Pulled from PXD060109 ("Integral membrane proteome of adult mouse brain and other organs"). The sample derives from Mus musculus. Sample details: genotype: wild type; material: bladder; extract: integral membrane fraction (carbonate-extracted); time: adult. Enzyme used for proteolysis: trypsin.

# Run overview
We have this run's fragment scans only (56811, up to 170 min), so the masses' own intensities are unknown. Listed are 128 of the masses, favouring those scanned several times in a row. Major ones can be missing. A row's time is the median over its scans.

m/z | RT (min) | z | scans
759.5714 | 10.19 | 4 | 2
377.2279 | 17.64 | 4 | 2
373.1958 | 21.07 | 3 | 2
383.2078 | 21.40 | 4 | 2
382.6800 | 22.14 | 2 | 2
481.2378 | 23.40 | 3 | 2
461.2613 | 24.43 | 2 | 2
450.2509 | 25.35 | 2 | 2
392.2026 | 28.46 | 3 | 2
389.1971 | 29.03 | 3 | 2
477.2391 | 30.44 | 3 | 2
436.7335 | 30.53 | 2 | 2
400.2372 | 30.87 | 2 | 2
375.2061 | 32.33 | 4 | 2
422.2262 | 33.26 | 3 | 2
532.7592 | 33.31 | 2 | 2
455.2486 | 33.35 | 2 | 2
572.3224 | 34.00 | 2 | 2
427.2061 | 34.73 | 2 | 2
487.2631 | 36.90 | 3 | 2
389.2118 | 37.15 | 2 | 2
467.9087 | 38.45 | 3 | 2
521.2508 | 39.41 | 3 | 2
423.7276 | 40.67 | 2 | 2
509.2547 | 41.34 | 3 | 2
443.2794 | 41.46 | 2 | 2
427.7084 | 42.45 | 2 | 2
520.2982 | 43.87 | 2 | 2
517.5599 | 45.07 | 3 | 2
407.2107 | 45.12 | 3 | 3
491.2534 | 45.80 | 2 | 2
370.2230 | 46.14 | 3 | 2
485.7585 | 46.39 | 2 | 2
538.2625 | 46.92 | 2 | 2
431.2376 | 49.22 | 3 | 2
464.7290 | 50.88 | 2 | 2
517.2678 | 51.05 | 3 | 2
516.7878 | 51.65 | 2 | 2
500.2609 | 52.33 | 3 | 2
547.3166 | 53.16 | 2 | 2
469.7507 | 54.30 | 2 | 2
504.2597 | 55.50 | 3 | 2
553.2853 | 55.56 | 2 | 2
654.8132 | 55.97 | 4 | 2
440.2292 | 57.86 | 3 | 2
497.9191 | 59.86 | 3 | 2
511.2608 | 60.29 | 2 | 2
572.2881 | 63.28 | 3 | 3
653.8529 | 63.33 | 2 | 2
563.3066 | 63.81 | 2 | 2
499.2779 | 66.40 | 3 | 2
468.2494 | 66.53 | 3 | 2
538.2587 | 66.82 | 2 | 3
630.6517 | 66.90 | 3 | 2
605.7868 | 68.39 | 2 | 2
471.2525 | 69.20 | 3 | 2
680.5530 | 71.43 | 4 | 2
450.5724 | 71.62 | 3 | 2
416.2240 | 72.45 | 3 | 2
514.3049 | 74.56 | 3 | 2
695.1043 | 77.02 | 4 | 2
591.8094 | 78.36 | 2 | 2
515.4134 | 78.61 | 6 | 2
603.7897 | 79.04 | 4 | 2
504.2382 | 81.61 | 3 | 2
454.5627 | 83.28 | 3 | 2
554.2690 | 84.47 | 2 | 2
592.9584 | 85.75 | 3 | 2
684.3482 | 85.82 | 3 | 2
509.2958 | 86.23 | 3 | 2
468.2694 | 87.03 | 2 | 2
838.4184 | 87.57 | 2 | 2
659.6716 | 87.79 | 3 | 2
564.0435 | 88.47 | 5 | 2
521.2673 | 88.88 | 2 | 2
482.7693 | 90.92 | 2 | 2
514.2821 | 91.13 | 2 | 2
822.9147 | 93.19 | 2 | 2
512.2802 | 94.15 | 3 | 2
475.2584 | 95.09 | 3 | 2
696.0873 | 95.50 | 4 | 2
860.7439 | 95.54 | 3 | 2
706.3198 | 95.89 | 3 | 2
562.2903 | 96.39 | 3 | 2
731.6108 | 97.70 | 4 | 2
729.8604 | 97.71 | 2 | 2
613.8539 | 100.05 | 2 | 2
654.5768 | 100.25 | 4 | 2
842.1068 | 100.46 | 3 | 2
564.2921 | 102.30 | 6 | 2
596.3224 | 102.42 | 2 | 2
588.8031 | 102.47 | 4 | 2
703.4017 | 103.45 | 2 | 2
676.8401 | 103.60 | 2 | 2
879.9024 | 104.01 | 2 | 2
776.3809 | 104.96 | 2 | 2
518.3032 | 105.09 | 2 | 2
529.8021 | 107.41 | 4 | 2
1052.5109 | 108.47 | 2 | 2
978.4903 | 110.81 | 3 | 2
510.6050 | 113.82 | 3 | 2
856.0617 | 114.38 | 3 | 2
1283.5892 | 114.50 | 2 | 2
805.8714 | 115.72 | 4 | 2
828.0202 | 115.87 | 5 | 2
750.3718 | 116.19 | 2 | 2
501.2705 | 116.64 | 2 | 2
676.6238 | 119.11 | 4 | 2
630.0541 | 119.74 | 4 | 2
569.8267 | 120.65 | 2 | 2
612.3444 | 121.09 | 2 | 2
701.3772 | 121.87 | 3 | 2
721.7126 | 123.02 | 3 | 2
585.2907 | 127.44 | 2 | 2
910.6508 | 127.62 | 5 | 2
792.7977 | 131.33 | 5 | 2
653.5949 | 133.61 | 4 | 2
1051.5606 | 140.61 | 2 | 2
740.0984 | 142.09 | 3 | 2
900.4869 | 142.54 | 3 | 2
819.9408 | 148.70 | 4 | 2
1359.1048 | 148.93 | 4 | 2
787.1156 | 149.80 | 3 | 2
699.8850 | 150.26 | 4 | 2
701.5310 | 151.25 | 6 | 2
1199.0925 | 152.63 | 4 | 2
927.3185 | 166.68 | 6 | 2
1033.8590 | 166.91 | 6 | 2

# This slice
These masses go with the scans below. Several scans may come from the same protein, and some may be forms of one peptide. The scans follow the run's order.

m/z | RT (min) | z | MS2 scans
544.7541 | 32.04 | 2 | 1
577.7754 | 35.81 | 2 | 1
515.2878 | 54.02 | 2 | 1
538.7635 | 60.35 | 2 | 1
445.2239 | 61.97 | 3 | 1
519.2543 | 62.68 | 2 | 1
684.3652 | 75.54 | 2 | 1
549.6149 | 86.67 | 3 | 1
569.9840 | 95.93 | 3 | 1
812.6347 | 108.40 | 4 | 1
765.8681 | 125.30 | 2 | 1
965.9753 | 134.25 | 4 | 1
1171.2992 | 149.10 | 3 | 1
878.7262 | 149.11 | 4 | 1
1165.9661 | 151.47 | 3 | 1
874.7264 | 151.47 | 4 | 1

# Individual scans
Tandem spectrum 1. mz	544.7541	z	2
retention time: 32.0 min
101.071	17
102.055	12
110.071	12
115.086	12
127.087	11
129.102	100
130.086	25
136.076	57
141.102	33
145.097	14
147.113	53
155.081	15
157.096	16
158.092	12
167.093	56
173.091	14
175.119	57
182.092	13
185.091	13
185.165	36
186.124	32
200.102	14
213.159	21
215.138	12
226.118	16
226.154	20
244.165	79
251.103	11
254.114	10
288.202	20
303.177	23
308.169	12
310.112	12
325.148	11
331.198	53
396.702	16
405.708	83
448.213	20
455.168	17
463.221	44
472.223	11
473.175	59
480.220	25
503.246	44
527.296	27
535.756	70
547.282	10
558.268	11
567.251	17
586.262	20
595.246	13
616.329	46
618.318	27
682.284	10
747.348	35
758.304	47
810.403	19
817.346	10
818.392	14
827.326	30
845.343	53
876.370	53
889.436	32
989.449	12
Match: YDH[+57.0215]LGDSPK
Match confidence: 0.75
Next best: nothing close
Marked peaks: {"129.10": "y1-H2O", "405.71": "y7++", "244.17": "y2", "473.18": "b3", "136.08": "Y immonium", "845.34": "b7", "147.11": "y1", "331.20": "y3", "758.30": "b6", "616.33": "y6", "463.22": "y8++", "503.25": "y5", "827.33": "b7-H2O", "480.22": "internal-DH[+57.0215]LG", "130.09": "y1-NH3", "586.26": "b4", "226.15": "y2-H2O", "810.40": "y7", "455.17": "b3-H2O", "157.10": "internal-SP-CO", "396.70": "y7-H2O++", "185.09": "internal-SP", "310.11": "internal-DH[+57.0215]", "308.17": "internal-H[+57.0215]L", "110.07": "H immonium", "251.10": "a2", "558.27": "a4", "817.35": "a7"}

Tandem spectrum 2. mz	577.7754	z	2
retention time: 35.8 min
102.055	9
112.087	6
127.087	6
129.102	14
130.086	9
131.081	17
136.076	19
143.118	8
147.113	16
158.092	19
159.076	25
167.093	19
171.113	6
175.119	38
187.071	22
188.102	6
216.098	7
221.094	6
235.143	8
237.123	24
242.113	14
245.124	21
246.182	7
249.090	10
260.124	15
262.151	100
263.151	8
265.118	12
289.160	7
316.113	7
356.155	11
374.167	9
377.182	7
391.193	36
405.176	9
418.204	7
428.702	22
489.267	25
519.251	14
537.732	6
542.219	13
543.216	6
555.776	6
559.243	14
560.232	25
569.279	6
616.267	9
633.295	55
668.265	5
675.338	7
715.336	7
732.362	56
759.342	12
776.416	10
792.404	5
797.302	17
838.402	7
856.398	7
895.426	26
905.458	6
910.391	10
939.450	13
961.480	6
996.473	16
Match: SATYVNTE[+57.0215]GR
Match confidence: 0.60
Next best: nothing close
Marked peaks: {"732.36": "y6", "633.30": "y5", "175.12": "y1", "895.43": "y7", "159.08": "b2", "158.09": "y1-NH3", "136.08": "Y immonium", "131.08": "a2", "996.47": "y8", "260.12": "b3", "242.11": "b3-H2O", "519.25": "y4", "405.18": "b4-H2O", "616.27": "y5-NH3", "377.18": "internal-YVN", "418.20": "y3", "715.34": "y6-NH3", "112.09": "R-NH3 immonium"}

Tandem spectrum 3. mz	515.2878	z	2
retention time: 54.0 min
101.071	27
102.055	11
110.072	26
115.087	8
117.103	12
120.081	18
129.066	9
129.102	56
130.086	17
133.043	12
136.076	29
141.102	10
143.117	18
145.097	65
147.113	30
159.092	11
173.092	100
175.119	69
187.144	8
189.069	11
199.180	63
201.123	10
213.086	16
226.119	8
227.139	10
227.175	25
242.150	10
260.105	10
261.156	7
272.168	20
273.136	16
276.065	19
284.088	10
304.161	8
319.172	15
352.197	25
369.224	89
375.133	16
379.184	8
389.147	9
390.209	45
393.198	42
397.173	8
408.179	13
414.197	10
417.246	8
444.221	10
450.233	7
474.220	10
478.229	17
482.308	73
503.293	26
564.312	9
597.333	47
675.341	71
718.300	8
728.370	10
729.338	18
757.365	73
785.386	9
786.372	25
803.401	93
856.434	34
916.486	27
Match: ILQD[+57.0215]IASGR
Match confidence: 0.90
Next best: nothing close
Marked peaks: {"803.40": "y7", "675.34": "y6", "175.12": "y1", "199.18": "a2", "390.21": "y4", "393.20": "y7-H2O++", "916.49": "y8", "101.07": "Q immonium", "503.29": "y5", "786.37": "y7-NH3", "227.18": "b2", "319.17": "y3", "414.20": "internal-LQD[+57.0215]", "785.39": "y7-H2O", "450.23": "y8-NH3++"}

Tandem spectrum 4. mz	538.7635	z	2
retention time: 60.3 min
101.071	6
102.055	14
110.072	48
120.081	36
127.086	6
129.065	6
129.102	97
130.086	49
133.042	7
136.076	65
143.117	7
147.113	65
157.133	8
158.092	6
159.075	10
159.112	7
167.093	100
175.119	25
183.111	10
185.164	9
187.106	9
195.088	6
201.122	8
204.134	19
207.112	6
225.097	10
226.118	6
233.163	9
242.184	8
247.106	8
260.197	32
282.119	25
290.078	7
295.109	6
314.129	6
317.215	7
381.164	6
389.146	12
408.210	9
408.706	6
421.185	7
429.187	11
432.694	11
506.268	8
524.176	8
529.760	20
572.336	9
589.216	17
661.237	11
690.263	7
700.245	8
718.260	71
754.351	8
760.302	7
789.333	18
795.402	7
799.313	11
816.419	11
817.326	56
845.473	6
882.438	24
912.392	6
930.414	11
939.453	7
Match: H[+57.0215]SFC[+57.0215]EVLK
Match confidence: 0.65
Next best: [+57.0215]-HSFC[+57.0215]EVLK (confidence 0.25)
Marked peaks (first sequence): {"167.09": "a1", "129.10": "y1-H2O", "718.26": "b5", "147.11": "y1", "817.33": "b6", "130.09": "y1-NH3", "110.07": "H immonium", "120.08": "F immonium", "260.20": "y2", "282.12": "b2", "882.44": "y7", "529.76": "precursor-H2O++", "789.33": "a6", "589.22": "b4", "102.06": "E immonium", "389.15": "internal-C[+57.0215]EV", "930.41": "b7", "429.19": "b3", "799.31": "b6-H2O", "242.18": "y2-H2O", "700.25": "b5-H2O", "524.18": "internal-SFC[+57.0215]E", "795.40": "y6", "133.04": "C(cam) immonium", "690.26": "a5", "290.08": "internal-C[+57.0215]E", "295.11": "b4++"}

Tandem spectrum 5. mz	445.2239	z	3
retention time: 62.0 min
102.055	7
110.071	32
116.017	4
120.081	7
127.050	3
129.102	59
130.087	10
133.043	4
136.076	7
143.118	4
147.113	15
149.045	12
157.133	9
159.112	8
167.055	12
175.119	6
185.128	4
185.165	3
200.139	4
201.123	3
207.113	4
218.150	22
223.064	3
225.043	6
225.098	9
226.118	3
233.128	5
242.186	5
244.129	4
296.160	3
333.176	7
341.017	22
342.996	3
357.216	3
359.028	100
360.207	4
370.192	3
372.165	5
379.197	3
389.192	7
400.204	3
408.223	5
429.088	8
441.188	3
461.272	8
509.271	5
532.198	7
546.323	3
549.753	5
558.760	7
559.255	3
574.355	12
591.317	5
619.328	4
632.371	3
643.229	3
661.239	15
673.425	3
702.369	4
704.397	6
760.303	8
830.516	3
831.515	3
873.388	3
Match: HSFC[+57.0215]EVLKDAK
Match confidence: 0.99
Next best: nothing close
Marked peaks: {"129.10": "y1-H2O", "110.07": "H immonium", "218.15": "y2", "661.24": "b5", "147.11": "y1", "574.36": "y5", "130.09": "y1-NH3", "225.10": "b2", "760.30": "b6", "461.27": "y4", "532.20": "b4", "333.18": "y3", "558.76": "b9++", "120.08": "F immonium", "102.06": "E immonium", "372.17": "b3", "549.75": "b9-H2O++", "200.14": "y2-H2O", "133.04": "C(cam) immonium", "673.43": "y6", "873.39": "b7", "357.22": "internal-LKD", "201.12": "y2-NH3", "643.23": "b5-H2O"}

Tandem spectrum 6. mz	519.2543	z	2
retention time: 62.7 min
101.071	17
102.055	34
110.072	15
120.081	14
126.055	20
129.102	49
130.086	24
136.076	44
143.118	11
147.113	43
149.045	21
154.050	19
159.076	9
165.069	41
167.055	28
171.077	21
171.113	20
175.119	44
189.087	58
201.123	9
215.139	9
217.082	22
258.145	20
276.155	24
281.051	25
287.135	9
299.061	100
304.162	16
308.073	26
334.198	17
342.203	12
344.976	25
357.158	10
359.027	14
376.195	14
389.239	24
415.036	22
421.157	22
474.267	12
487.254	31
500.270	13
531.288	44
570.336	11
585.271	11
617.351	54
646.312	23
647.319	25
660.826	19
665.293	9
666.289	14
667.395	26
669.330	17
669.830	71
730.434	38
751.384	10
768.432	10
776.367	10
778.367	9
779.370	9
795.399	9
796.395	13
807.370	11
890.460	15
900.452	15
Match: M[+15.9949]C[+57.0215]LVEIEK
Match confidence: 0.99
Next best: nothing close
Marked peaks: {"617.35": "y5", "129.10": "y1-H2O", "147.11": "y1", "730.43": "y6", "102.06": "E immonium", "487.25": "precursor-CH4SO++", "308.07": "b2", "130.09": "y1-NH3", "276.16": "y2", "389.24": "y3", "421.16": "b3", "258.15": "y2-H2O", "890.46": "y7", "500.27": "y4-H2O", "342.20": "internal-LVE", "585.27": "b5-CH4SO", "357.16": "b3-CH4SO"}
Probably co-isolated: SEYRELEDGGLER, charge 3, m/z 518.25; its peaks: y1 175.12, b2 217.08, y2 304.16, y4 474.27, y5 531.29, y6 646.31, b5 665.29, b6 778.37

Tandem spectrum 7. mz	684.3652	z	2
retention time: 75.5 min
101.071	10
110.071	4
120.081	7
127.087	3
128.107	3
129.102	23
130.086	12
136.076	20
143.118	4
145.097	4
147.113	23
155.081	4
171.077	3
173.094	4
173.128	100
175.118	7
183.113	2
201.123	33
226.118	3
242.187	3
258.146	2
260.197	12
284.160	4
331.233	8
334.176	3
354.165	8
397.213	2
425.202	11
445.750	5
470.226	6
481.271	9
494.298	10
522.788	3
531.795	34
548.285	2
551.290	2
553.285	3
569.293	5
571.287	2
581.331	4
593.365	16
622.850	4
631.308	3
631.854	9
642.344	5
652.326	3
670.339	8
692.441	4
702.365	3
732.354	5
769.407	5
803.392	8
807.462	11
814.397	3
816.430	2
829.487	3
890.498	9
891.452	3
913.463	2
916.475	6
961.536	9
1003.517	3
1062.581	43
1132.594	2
Match: no confident match

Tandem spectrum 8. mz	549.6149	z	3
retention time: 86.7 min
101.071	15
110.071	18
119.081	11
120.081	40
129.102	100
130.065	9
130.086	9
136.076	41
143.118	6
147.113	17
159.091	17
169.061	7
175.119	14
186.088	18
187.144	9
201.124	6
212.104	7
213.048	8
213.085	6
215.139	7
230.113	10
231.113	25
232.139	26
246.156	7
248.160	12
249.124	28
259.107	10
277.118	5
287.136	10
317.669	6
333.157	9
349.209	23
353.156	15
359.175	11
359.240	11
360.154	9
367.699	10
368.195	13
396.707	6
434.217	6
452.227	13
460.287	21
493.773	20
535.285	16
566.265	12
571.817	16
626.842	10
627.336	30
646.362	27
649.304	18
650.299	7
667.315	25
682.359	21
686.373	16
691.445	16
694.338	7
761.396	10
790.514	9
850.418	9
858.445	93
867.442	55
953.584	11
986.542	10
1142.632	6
Match: SQHVNTLGQFWTTK
Match confidence: 0.99
Next best: nothing close
Marked peaks: {"129.10": "y1-H2O", "867.44": "y7", "120.08": "F immonium", "667.32": "b6", "349.21": "y3", "682.36": "y5", "110.07": "H immonium", "649.30": "b6-H2O", "147.11": "y1", "159.09": "W immonium", "535.29": "y4", "353.16": "b3", "101.07": "Q immonium", "452.23": "b4", "566.27": "b5", "248.16": "y2", "130.09": "y1-NH3", "333.16": "internal-GQF", "850.42": "y7-NH3", "650.30": "b6-NH3", "434.22": "y7++", "396.71": "y6-H2O++"}

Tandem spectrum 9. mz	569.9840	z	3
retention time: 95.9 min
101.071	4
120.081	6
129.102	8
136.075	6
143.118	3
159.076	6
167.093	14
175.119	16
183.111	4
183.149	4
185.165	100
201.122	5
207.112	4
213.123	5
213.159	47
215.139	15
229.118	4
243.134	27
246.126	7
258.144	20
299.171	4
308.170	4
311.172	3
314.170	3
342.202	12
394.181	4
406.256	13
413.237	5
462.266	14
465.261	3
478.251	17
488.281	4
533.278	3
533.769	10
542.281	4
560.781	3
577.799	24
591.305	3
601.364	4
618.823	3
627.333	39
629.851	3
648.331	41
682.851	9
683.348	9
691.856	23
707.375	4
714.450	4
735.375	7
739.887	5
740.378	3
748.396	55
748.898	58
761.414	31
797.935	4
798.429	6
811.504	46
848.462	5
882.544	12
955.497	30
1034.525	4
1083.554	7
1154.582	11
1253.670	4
Match: unknown
Several fragments fit a peptide of similar m/z: TGVAPIIDVVR, charge 2, m/z 570.34; its peaks: b2 159.08, y1 175.12, b3 258.14, y4 488.28, y5 601.36, y6 714.45, y7 811.50, y8 882.54

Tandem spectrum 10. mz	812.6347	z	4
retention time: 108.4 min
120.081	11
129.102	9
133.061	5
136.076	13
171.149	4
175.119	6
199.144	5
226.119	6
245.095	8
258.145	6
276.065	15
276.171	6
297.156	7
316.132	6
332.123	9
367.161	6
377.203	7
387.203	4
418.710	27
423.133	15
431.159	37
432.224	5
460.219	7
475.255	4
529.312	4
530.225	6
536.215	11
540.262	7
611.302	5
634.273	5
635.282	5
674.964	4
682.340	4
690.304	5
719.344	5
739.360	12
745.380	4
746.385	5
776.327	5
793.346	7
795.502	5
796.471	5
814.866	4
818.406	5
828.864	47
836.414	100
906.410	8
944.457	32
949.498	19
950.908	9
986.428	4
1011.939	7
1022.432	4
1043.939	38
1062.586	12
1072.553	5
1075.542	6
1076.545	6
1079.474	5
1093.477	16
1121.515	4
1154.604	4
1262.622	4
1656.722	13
Match: DC[+57.0215]FIVYQGHHGDVGAPM[+15.9949]ADVILPGAAYTEK
Match confidence: 0.99
Next best: nothing close
Marked peaks: {"836.41": "y8", "828.86": "b15++", "1043.94": "b19++", "431.16": "internal-PM[+15.9949]AD", "418.71": "y8++", "949.50": "y9", "1093.48": "b20++", "276.07": "b2", "423.13": "b3", "136.08": "Y immonium", "1656.72": "b15", "1062.59": "y10", "739.36": "y7", "536.22": "b4", "120.08": "F immonium", "950.91": "b17++", "129.10": "y1-H2O", "245.10": "internal-PM[+15.9949]", "460.22": "internal-PGAAY", "540.26": "y4", "793.35": "b14++", "377.20": "y3", "297.16": "internal-PGAA", "258.15": "y2-H2O", "226.12": "internal-GAP", "316.13": "internal-APM[+15.9949]", "530.23": "internal-PM[+15.9949]ADV", "635.28": "b5", "818.41": "y8-H2O", "611.30": "y5", "634.27": "b17+++", "986.43": "b18++", "475.26": "y9++", "682.34": "y6"}

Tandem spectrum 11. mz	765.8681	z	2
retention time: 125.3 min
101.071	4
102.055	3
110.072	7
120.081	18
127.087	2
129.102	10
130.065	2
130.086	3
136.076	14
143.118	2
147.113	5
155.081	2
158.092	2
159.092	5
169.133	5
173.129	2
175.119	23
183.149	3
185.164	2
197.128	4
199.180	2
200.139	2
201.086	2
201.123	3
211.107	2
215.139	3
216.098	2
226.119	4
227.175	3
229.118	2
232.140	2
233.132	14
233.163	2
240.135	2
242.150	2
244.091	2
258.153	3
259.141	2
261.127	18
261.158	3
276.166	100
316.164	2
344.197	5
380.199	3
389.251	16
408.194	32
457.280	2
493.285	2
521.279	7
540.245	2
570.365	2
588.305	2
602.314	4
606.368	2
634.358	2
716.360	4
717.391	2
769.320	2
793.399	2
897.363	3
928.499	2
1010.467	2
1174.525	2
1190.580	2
Match: M[+15.9949]LFLLGADGGC[+47.9847]ITR
Match confidence: 0.90
Next best: nothing close
Marked peaks: {"276.17": "y2", "408.19": "b3", "175.12": "y1", "120.08": "F immonium", "261.13": "b2", "389.25": "y3", "233.13": "a2", "521.28": "b4", "344.20": "b3-CH4SO", "197.13": "b2-CH4SO", "380.20": "a3", "215.14": "internal-IT", "227.18": "internal-LL", "258.15": "y2-H2O", "261.16": "internal-LF", "199.18": "internal-LL-CO", "457.28": "b4-CH4SO", "769.32": "y7", "606.37": "a5", "540.25": "y4", "233.16": "internal-LF-CO", "158.09": "y1-NH3", "634.36": "b5", "259.14": "y2-NH3", "493.29": "a4", "242.15": "internal-LGA", "570.37": "b5-CH4SO", "244.09": "internal-GAD"}

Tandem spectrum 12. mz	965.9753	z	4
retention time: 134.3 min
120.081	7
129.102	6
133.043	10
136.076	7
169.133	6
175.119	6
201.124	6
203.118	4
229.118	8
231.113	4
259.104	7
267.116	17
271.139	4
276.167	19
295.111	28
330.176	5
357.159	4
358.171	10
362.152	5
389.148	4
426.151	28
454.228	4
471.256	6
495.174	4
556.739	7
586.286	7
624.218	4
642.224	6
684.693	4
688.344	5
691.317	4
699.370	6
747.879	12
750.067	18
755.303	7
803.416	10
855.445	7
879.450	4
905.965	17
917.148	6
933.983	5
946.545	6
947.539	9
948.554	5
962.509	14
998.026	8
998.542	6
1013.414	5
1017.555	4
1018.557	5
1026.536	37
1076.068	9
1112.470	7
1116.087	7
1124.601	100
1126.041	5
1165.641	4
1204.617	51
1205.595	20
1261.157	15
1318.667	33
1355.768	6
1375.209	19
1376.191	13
Match: M[+15.9949]FMSELSGNVIDIC[+57.0215]PVGALTSKPYAFTARPWETR
Match confidence: 0.98
Next best: nothing close
Marked peaks: {"1124.60": "y20++", "1204.62": "y21++", "1026.54": "y18++", "1318.67": "y23++", "426.15": "b3", "295.11": "b2", "1375.21": "y24++", "276.17": "y2", "750.07": "y20+++", "905.97": "y15++", "267.12": "a2", "1261.16": "y22++", "962.51": "y16++", "747.88": "y12++", "803.42": "y21+++", "133.04": "C(cam) immonium", "358.17": "internal-SGNV", "1076.07": "y19++", "998.03": "y17++", "229.12": "internal-ID", "1112.47": "b10", "136.08": "Y immonium", "1116.09": "y20-NH3++", "855.45": "y14++", "120.08": "F immonium", "755.30": "b6", "259.10": "internal-SGN", "201.12": "internal-LS", "917.15": "y24+++", "175.12": "y1", "642.22": "b5", "688.34": "y5", "1013.41": "b9", "362.15": "b3-CH4SO", "879.45": "y23+++", "684.69": "y18+++", "495.17": "b4-H2O", "624.22": "b5-H2O", "389.15": "internal-DIC[+57.0215]", "231.11": "b2-CH4SO", "691.32": "b6-CH4SO", "271.14": "internal-GNV", "357.16": "internal-C[+57.0215]PV"}

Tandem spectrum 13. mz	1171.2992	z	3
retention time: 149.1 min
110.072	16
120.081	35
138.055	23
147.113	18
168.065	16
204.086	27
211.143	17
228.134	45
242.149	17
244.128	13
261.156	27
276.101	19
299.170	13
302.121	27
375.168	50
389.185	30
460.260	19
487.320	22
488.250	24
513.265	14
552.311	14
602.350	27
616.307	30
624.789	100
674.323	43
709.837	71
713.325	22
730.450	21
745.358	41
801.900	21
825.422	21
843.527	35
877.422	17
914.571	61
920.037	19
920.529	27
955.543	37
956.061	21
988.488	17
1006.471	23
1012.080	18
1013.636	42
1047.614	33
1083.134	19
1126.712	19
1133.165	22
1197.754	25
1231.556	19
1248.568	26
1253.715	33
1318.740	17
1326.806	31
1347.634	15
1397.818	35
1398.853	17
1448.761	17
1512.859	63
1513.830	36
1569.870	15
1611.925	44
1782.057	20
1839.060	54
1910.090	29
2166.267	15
Match: VAGM[+15.9949]LQNFEGNAVAAIAGGLVDAEALVALKDLLNK
Match confidence: 0.99
Next best: nothing close
Marked peaks: {"1512.86": "y14", "914.57": "y8", "1839.06": "y18", "375.17": "b4", "228.13": "b3", "1611.93": "y15", "1013.64": "y9", "955.54": "y19++", "120.08": "F immonium", "843.53": "y7", "1397.82": "y13", "1253.72": "y26++", "1047.61": "y21++", "1326.81": "y12", "616.31": "b6", "389.19": "internal-M[+15.9949]LQ", "1910.09": "y19", "602.35": "y5", "261.16": "y2", "1248.57": "b12", "1197.75": "y11", "488.25": "b5", "1006.47": "b9", "487.32": "y4", "713.33": "b7-NH3", "730.45": "y6", "1782.06": "y17", "1126.71": "y10", "276.10": "internal-AGM[+15.9949]", "920.04": "y18++", "460.26": "a5", "1231.56": "b12-NH3", "1083.13": "y22++", "147.11": "y1", "1012.08": "y20++", "242.15": "internal-LQ", "877.42": "b8", "1347.63": "b13", "552.31": "b6-CH4SO", "299.17": "internal-IAGG", "244.13": "y2-NH3"}

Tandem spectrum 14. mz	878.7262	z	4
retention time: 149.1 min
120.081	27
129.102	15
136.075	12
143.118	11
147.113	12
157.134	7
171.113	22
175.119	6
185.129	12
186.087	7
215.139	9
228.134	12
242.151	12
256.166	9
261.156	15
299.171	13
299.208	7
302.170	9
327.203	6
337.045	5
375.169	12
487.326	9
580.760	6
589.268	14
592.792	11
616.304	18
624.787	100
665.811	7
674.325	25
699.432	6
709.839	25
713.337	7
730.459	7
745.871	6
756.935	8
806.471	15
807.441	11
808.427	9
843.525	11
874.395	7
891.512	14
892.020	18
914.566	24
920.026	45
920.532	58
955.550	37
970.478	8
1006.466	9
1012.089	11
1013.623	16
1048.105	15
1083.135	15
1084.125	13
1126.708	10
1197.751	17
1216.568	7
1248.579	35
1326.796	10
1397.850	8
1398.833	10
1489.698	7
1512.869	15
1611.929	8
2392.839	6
Same neutral mass as scan 13, in a different charge state and at about the same time. Shared peaks include scan 13's y11, y12, y14, y15, y18++, y19++, y20++ and y22++.
Match: VAGM[+15.9949]LQNFEGNAVAAIAGGLVDAEALVALKDLLNK
Match confidence: 0.99
Next best: nothing close
Marked peaks: {"920.53": "y18++ M+1", "920.03": "y18++", "955.55": "y19++", "1248.58": "b12", "120.08": "F immonium", "914.57": "y8", "171.11": "b2", "892.02": "y17++ M+1", "616.30": "b6", "1197.75": "y11", "1013.62": "y9", "261.16": "y2", "1083.14": "y22++", "1512.87": "y14", "129.10": "y1-H2O", "806.47": "y15++", "891.51": "y17++", "299.17": "internal-IAGG", "228.13": "b3", "242.15": "internal-LQ", "147.11": "y1", "185.13": "internal-AI", "375.17": "b4", "143.12": "a2", "1012.09": "y20++", "843.53": "y7", "1126.71": "y10", "1326.80": "y12", "1006.47": "b9", "256.17": "internal-AAI", "487.33": "y4", "1397.85": "y13", "1611.93": "y15", "756.94": "y14++", "157.13": "internal-AI-CO", "1489.70": "b15", "713.34": "b7-NH3", "730.46": "y6", "186.09": "internal-NA", "327.20": "internal-AAIA", "699.43": "y13++"}

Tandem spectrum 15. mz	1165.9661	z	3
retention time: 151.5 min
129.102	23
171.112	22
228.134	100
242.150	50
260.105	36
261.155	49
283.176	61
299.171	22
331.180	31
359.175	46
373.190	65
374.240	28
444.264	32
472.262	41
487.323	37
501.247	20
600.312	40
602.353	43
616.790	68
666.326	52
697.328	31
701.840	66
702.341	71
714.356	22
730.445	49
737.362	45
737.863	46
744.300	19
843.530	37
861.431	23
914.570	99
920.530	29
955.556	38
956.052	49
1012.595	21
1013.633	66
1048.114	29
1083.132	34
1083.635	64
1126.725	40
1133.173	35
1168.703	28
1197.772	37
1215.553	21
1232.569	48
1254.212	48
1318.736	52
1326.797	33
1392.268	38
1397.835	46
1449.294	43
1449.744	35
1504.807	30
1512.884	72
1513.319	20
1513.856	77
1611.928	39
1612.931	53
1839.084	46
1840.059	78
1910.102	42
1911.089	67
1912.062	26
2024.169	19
Compared with scan 14, this peptide measures about 16.00 Da lighter. Shared peaks include that scan's y10, y11, y12, y13, y14, y15, y19++ and y22++. Moved by the same mass: that scan's b4 to 359.18, b6 to 600.31, b12 to 1232.57.
Match: VAGMLQNFEGNAVAAIAGGLVDAEALVALKDLLNK
Match confidence: 0.99
Next best: nothing close
Marked peaks: {"228.13": "b3", "914.57": "y8", "1512.88": "y14", "1013.63": "y9", "373.19": "internal-MLQ", "1083.64": "y22++ M+1", "1612.93": "y15 M+1", "242.15": "internal-LQ", "956.05": "y19++ M+1", "261.16": "y2", "730.45": "y6", "1232.57": "b12", "1397.84": "y13", "1839.08": "y18", "359.18": "b4", "602.35": "y5", "1910.10": "y19", "472.26": "b5", "600.31": "b6", "1126.73": "y10", "1611.93": "y15", "955.56": "y19++", "1197.77": "y11", "487.32": "y4", "843.53": "y7", "260.11": "internal-AGM", "1083.13": "y22++", "1326.80": "y12", "444.26": "a5", "331.18": "a4", "697.33": "b7-NH3", "374.24": "y3", "129.10": "y1-H2O", "861.43": "b8", "171.11": "b2", "299.17": "internal-IAGG", "714.36": "b7", "1215.55": "b12-NH3"}

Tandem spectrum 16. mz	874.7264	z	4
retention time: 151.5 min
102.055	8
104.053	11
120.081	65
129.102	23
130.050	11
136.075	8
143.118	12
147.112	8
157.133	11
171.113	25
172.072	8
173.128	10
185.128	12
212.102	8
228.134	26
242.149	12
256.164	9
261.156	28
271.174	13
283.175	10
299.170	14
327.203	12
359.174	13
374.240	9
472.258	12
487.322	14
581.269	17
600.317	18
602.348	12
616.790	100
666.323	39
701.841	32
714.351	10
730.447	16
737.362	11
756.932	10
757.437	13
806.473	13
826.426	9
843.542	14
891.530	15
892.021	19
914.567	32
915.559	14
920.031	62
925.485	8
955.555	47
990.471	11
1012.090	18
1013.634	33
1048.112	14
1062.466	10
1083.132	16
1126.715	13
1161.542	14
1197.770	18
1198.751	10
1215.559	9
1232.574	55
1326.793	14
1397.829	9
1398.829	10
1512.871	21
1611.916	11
Same neutral mass as scan 15, at another charge and at about the same time. The peaks in common include that scan's y10, y11, y12, y13, y14, y15, y19++ and y22++.
Match: VAGMLQNFEGNAVAAIAGGLVDAEALVALKDLLNK
Match confidence: 0.99
Next best: nothing close
Marked peaks: {"120.08": "F immonium", "920.03": "y18++", "1232.57": "b12", "955.56": "y19++", "1013.63": "y9", "914.57": "y8", "261.16": "y2", "228.13": "b3", "171.11": "b2", "129.10": "y1-H2O", "1512.87": "y14", "600.32": "b6", "1012.09": "y20++", "1197.77": "y11", "1083.13": "y22++", "730.45": "y6", "891.53": "y17++", "1161.54": "b11", "843.54": "y7", "487.32": "y4", "1326.79": "y12", "299.17": "internal-IAGG", "806.47": "y15++", "757.44": "y14++ M+1", "359.17": "b4", "1126.72": "y10", "242.15": "internal-LQ", "472.26": "b5", "185.13": "internal-AI", "602.35": "y5", "327.20": "internal-AAIA", "143.12": "a2", "990.47": "b9", "104.05": "M immonium", "1611.92": "y15", "157.13": "internal-AI-CO", "756.93": "y14++", "714.35": "b7", "1398.83": "y13 M+1", "256.16": "internal-AAI", "1215.56": "b12-NH3", "374.24": "y3", "1397.83": "y13", "102.06": "E immonium", "147.11": "y1", "172.07": "internal-GN"}

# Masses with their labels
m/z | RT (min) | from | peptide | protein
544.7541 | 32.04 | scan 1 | YDH[+57.0215]LGDSPK (uncertain) | Ndufs1, if the peptide is right
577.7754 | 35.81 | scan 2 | SATYVNTE[+57.0215]GR (uncertain) | Ndufs1, if the peptide is right
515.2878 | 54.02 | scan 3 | ILQD[+57.0215]IASGR | Ndufs1
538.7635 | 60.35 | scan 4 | H[+57.0215]SFC[+57.0215]EVLK (site uncertain) | Ndufs1
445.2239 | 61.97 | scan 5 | HSFC[+57.0215]EVLKDAK | Ndufs1
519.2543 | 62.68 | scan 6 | M[+15.9949]C[+57.0215]LVEIEK | Ndufs1
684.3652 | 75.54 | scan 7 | unassigned | -
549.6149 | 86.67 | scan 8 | SQHVNTLGQFWTTK | Dhrs3
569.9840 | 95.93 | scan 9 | unassigned | -
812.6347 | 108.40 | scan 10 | DC[+57.0215]FIVYQGHHGDVGAPM[+15.9949]ADVILPGAAYTEK | Ndufs1
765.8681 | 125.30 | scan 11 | M[+15.9949]LFLLGADGGC[+47.9847]ITR | Ndufs1
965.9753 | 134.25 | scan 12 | M[+15.9949]FMSELSGNVIDIC[+57.0215]PVGALTSKPYAFTARPWETR | Ndufs1
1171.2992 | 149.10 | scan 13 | VAGM[+15.9949]LQNFEGNAVAAIAGGLVDAEALVALKDLLNK | Ndufs1
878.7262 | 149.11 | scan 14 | VAGM[+15.9949]LQNFEGNAVAAIAGGLVDAEALVALKDLLNK | Ndufs1
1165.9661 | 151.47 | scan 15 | VAGMLQNFEGNAVAAIAGGLVDAEALVALKDLLNK | Ndufs1
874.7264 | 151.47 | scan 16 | VAGMLQNFEGNAVAAIAGGLVDAEALVALKDLLNK | Ndufs1

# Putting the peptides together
- Scans 3, 4, 5, 6, 10, 11, 12, 13, 14, 15 and 16: 8 peptides of NADH-ubiquinone oxidoreductase 75 kDa subunit, mitochondrial (Ndufs1, Q91VD9). These scans cover residues 77-84, 213-246, 326-360, 451-470, 544-557 and 563-592 of its 727 residues. Scans 1 and 2 may belong here too.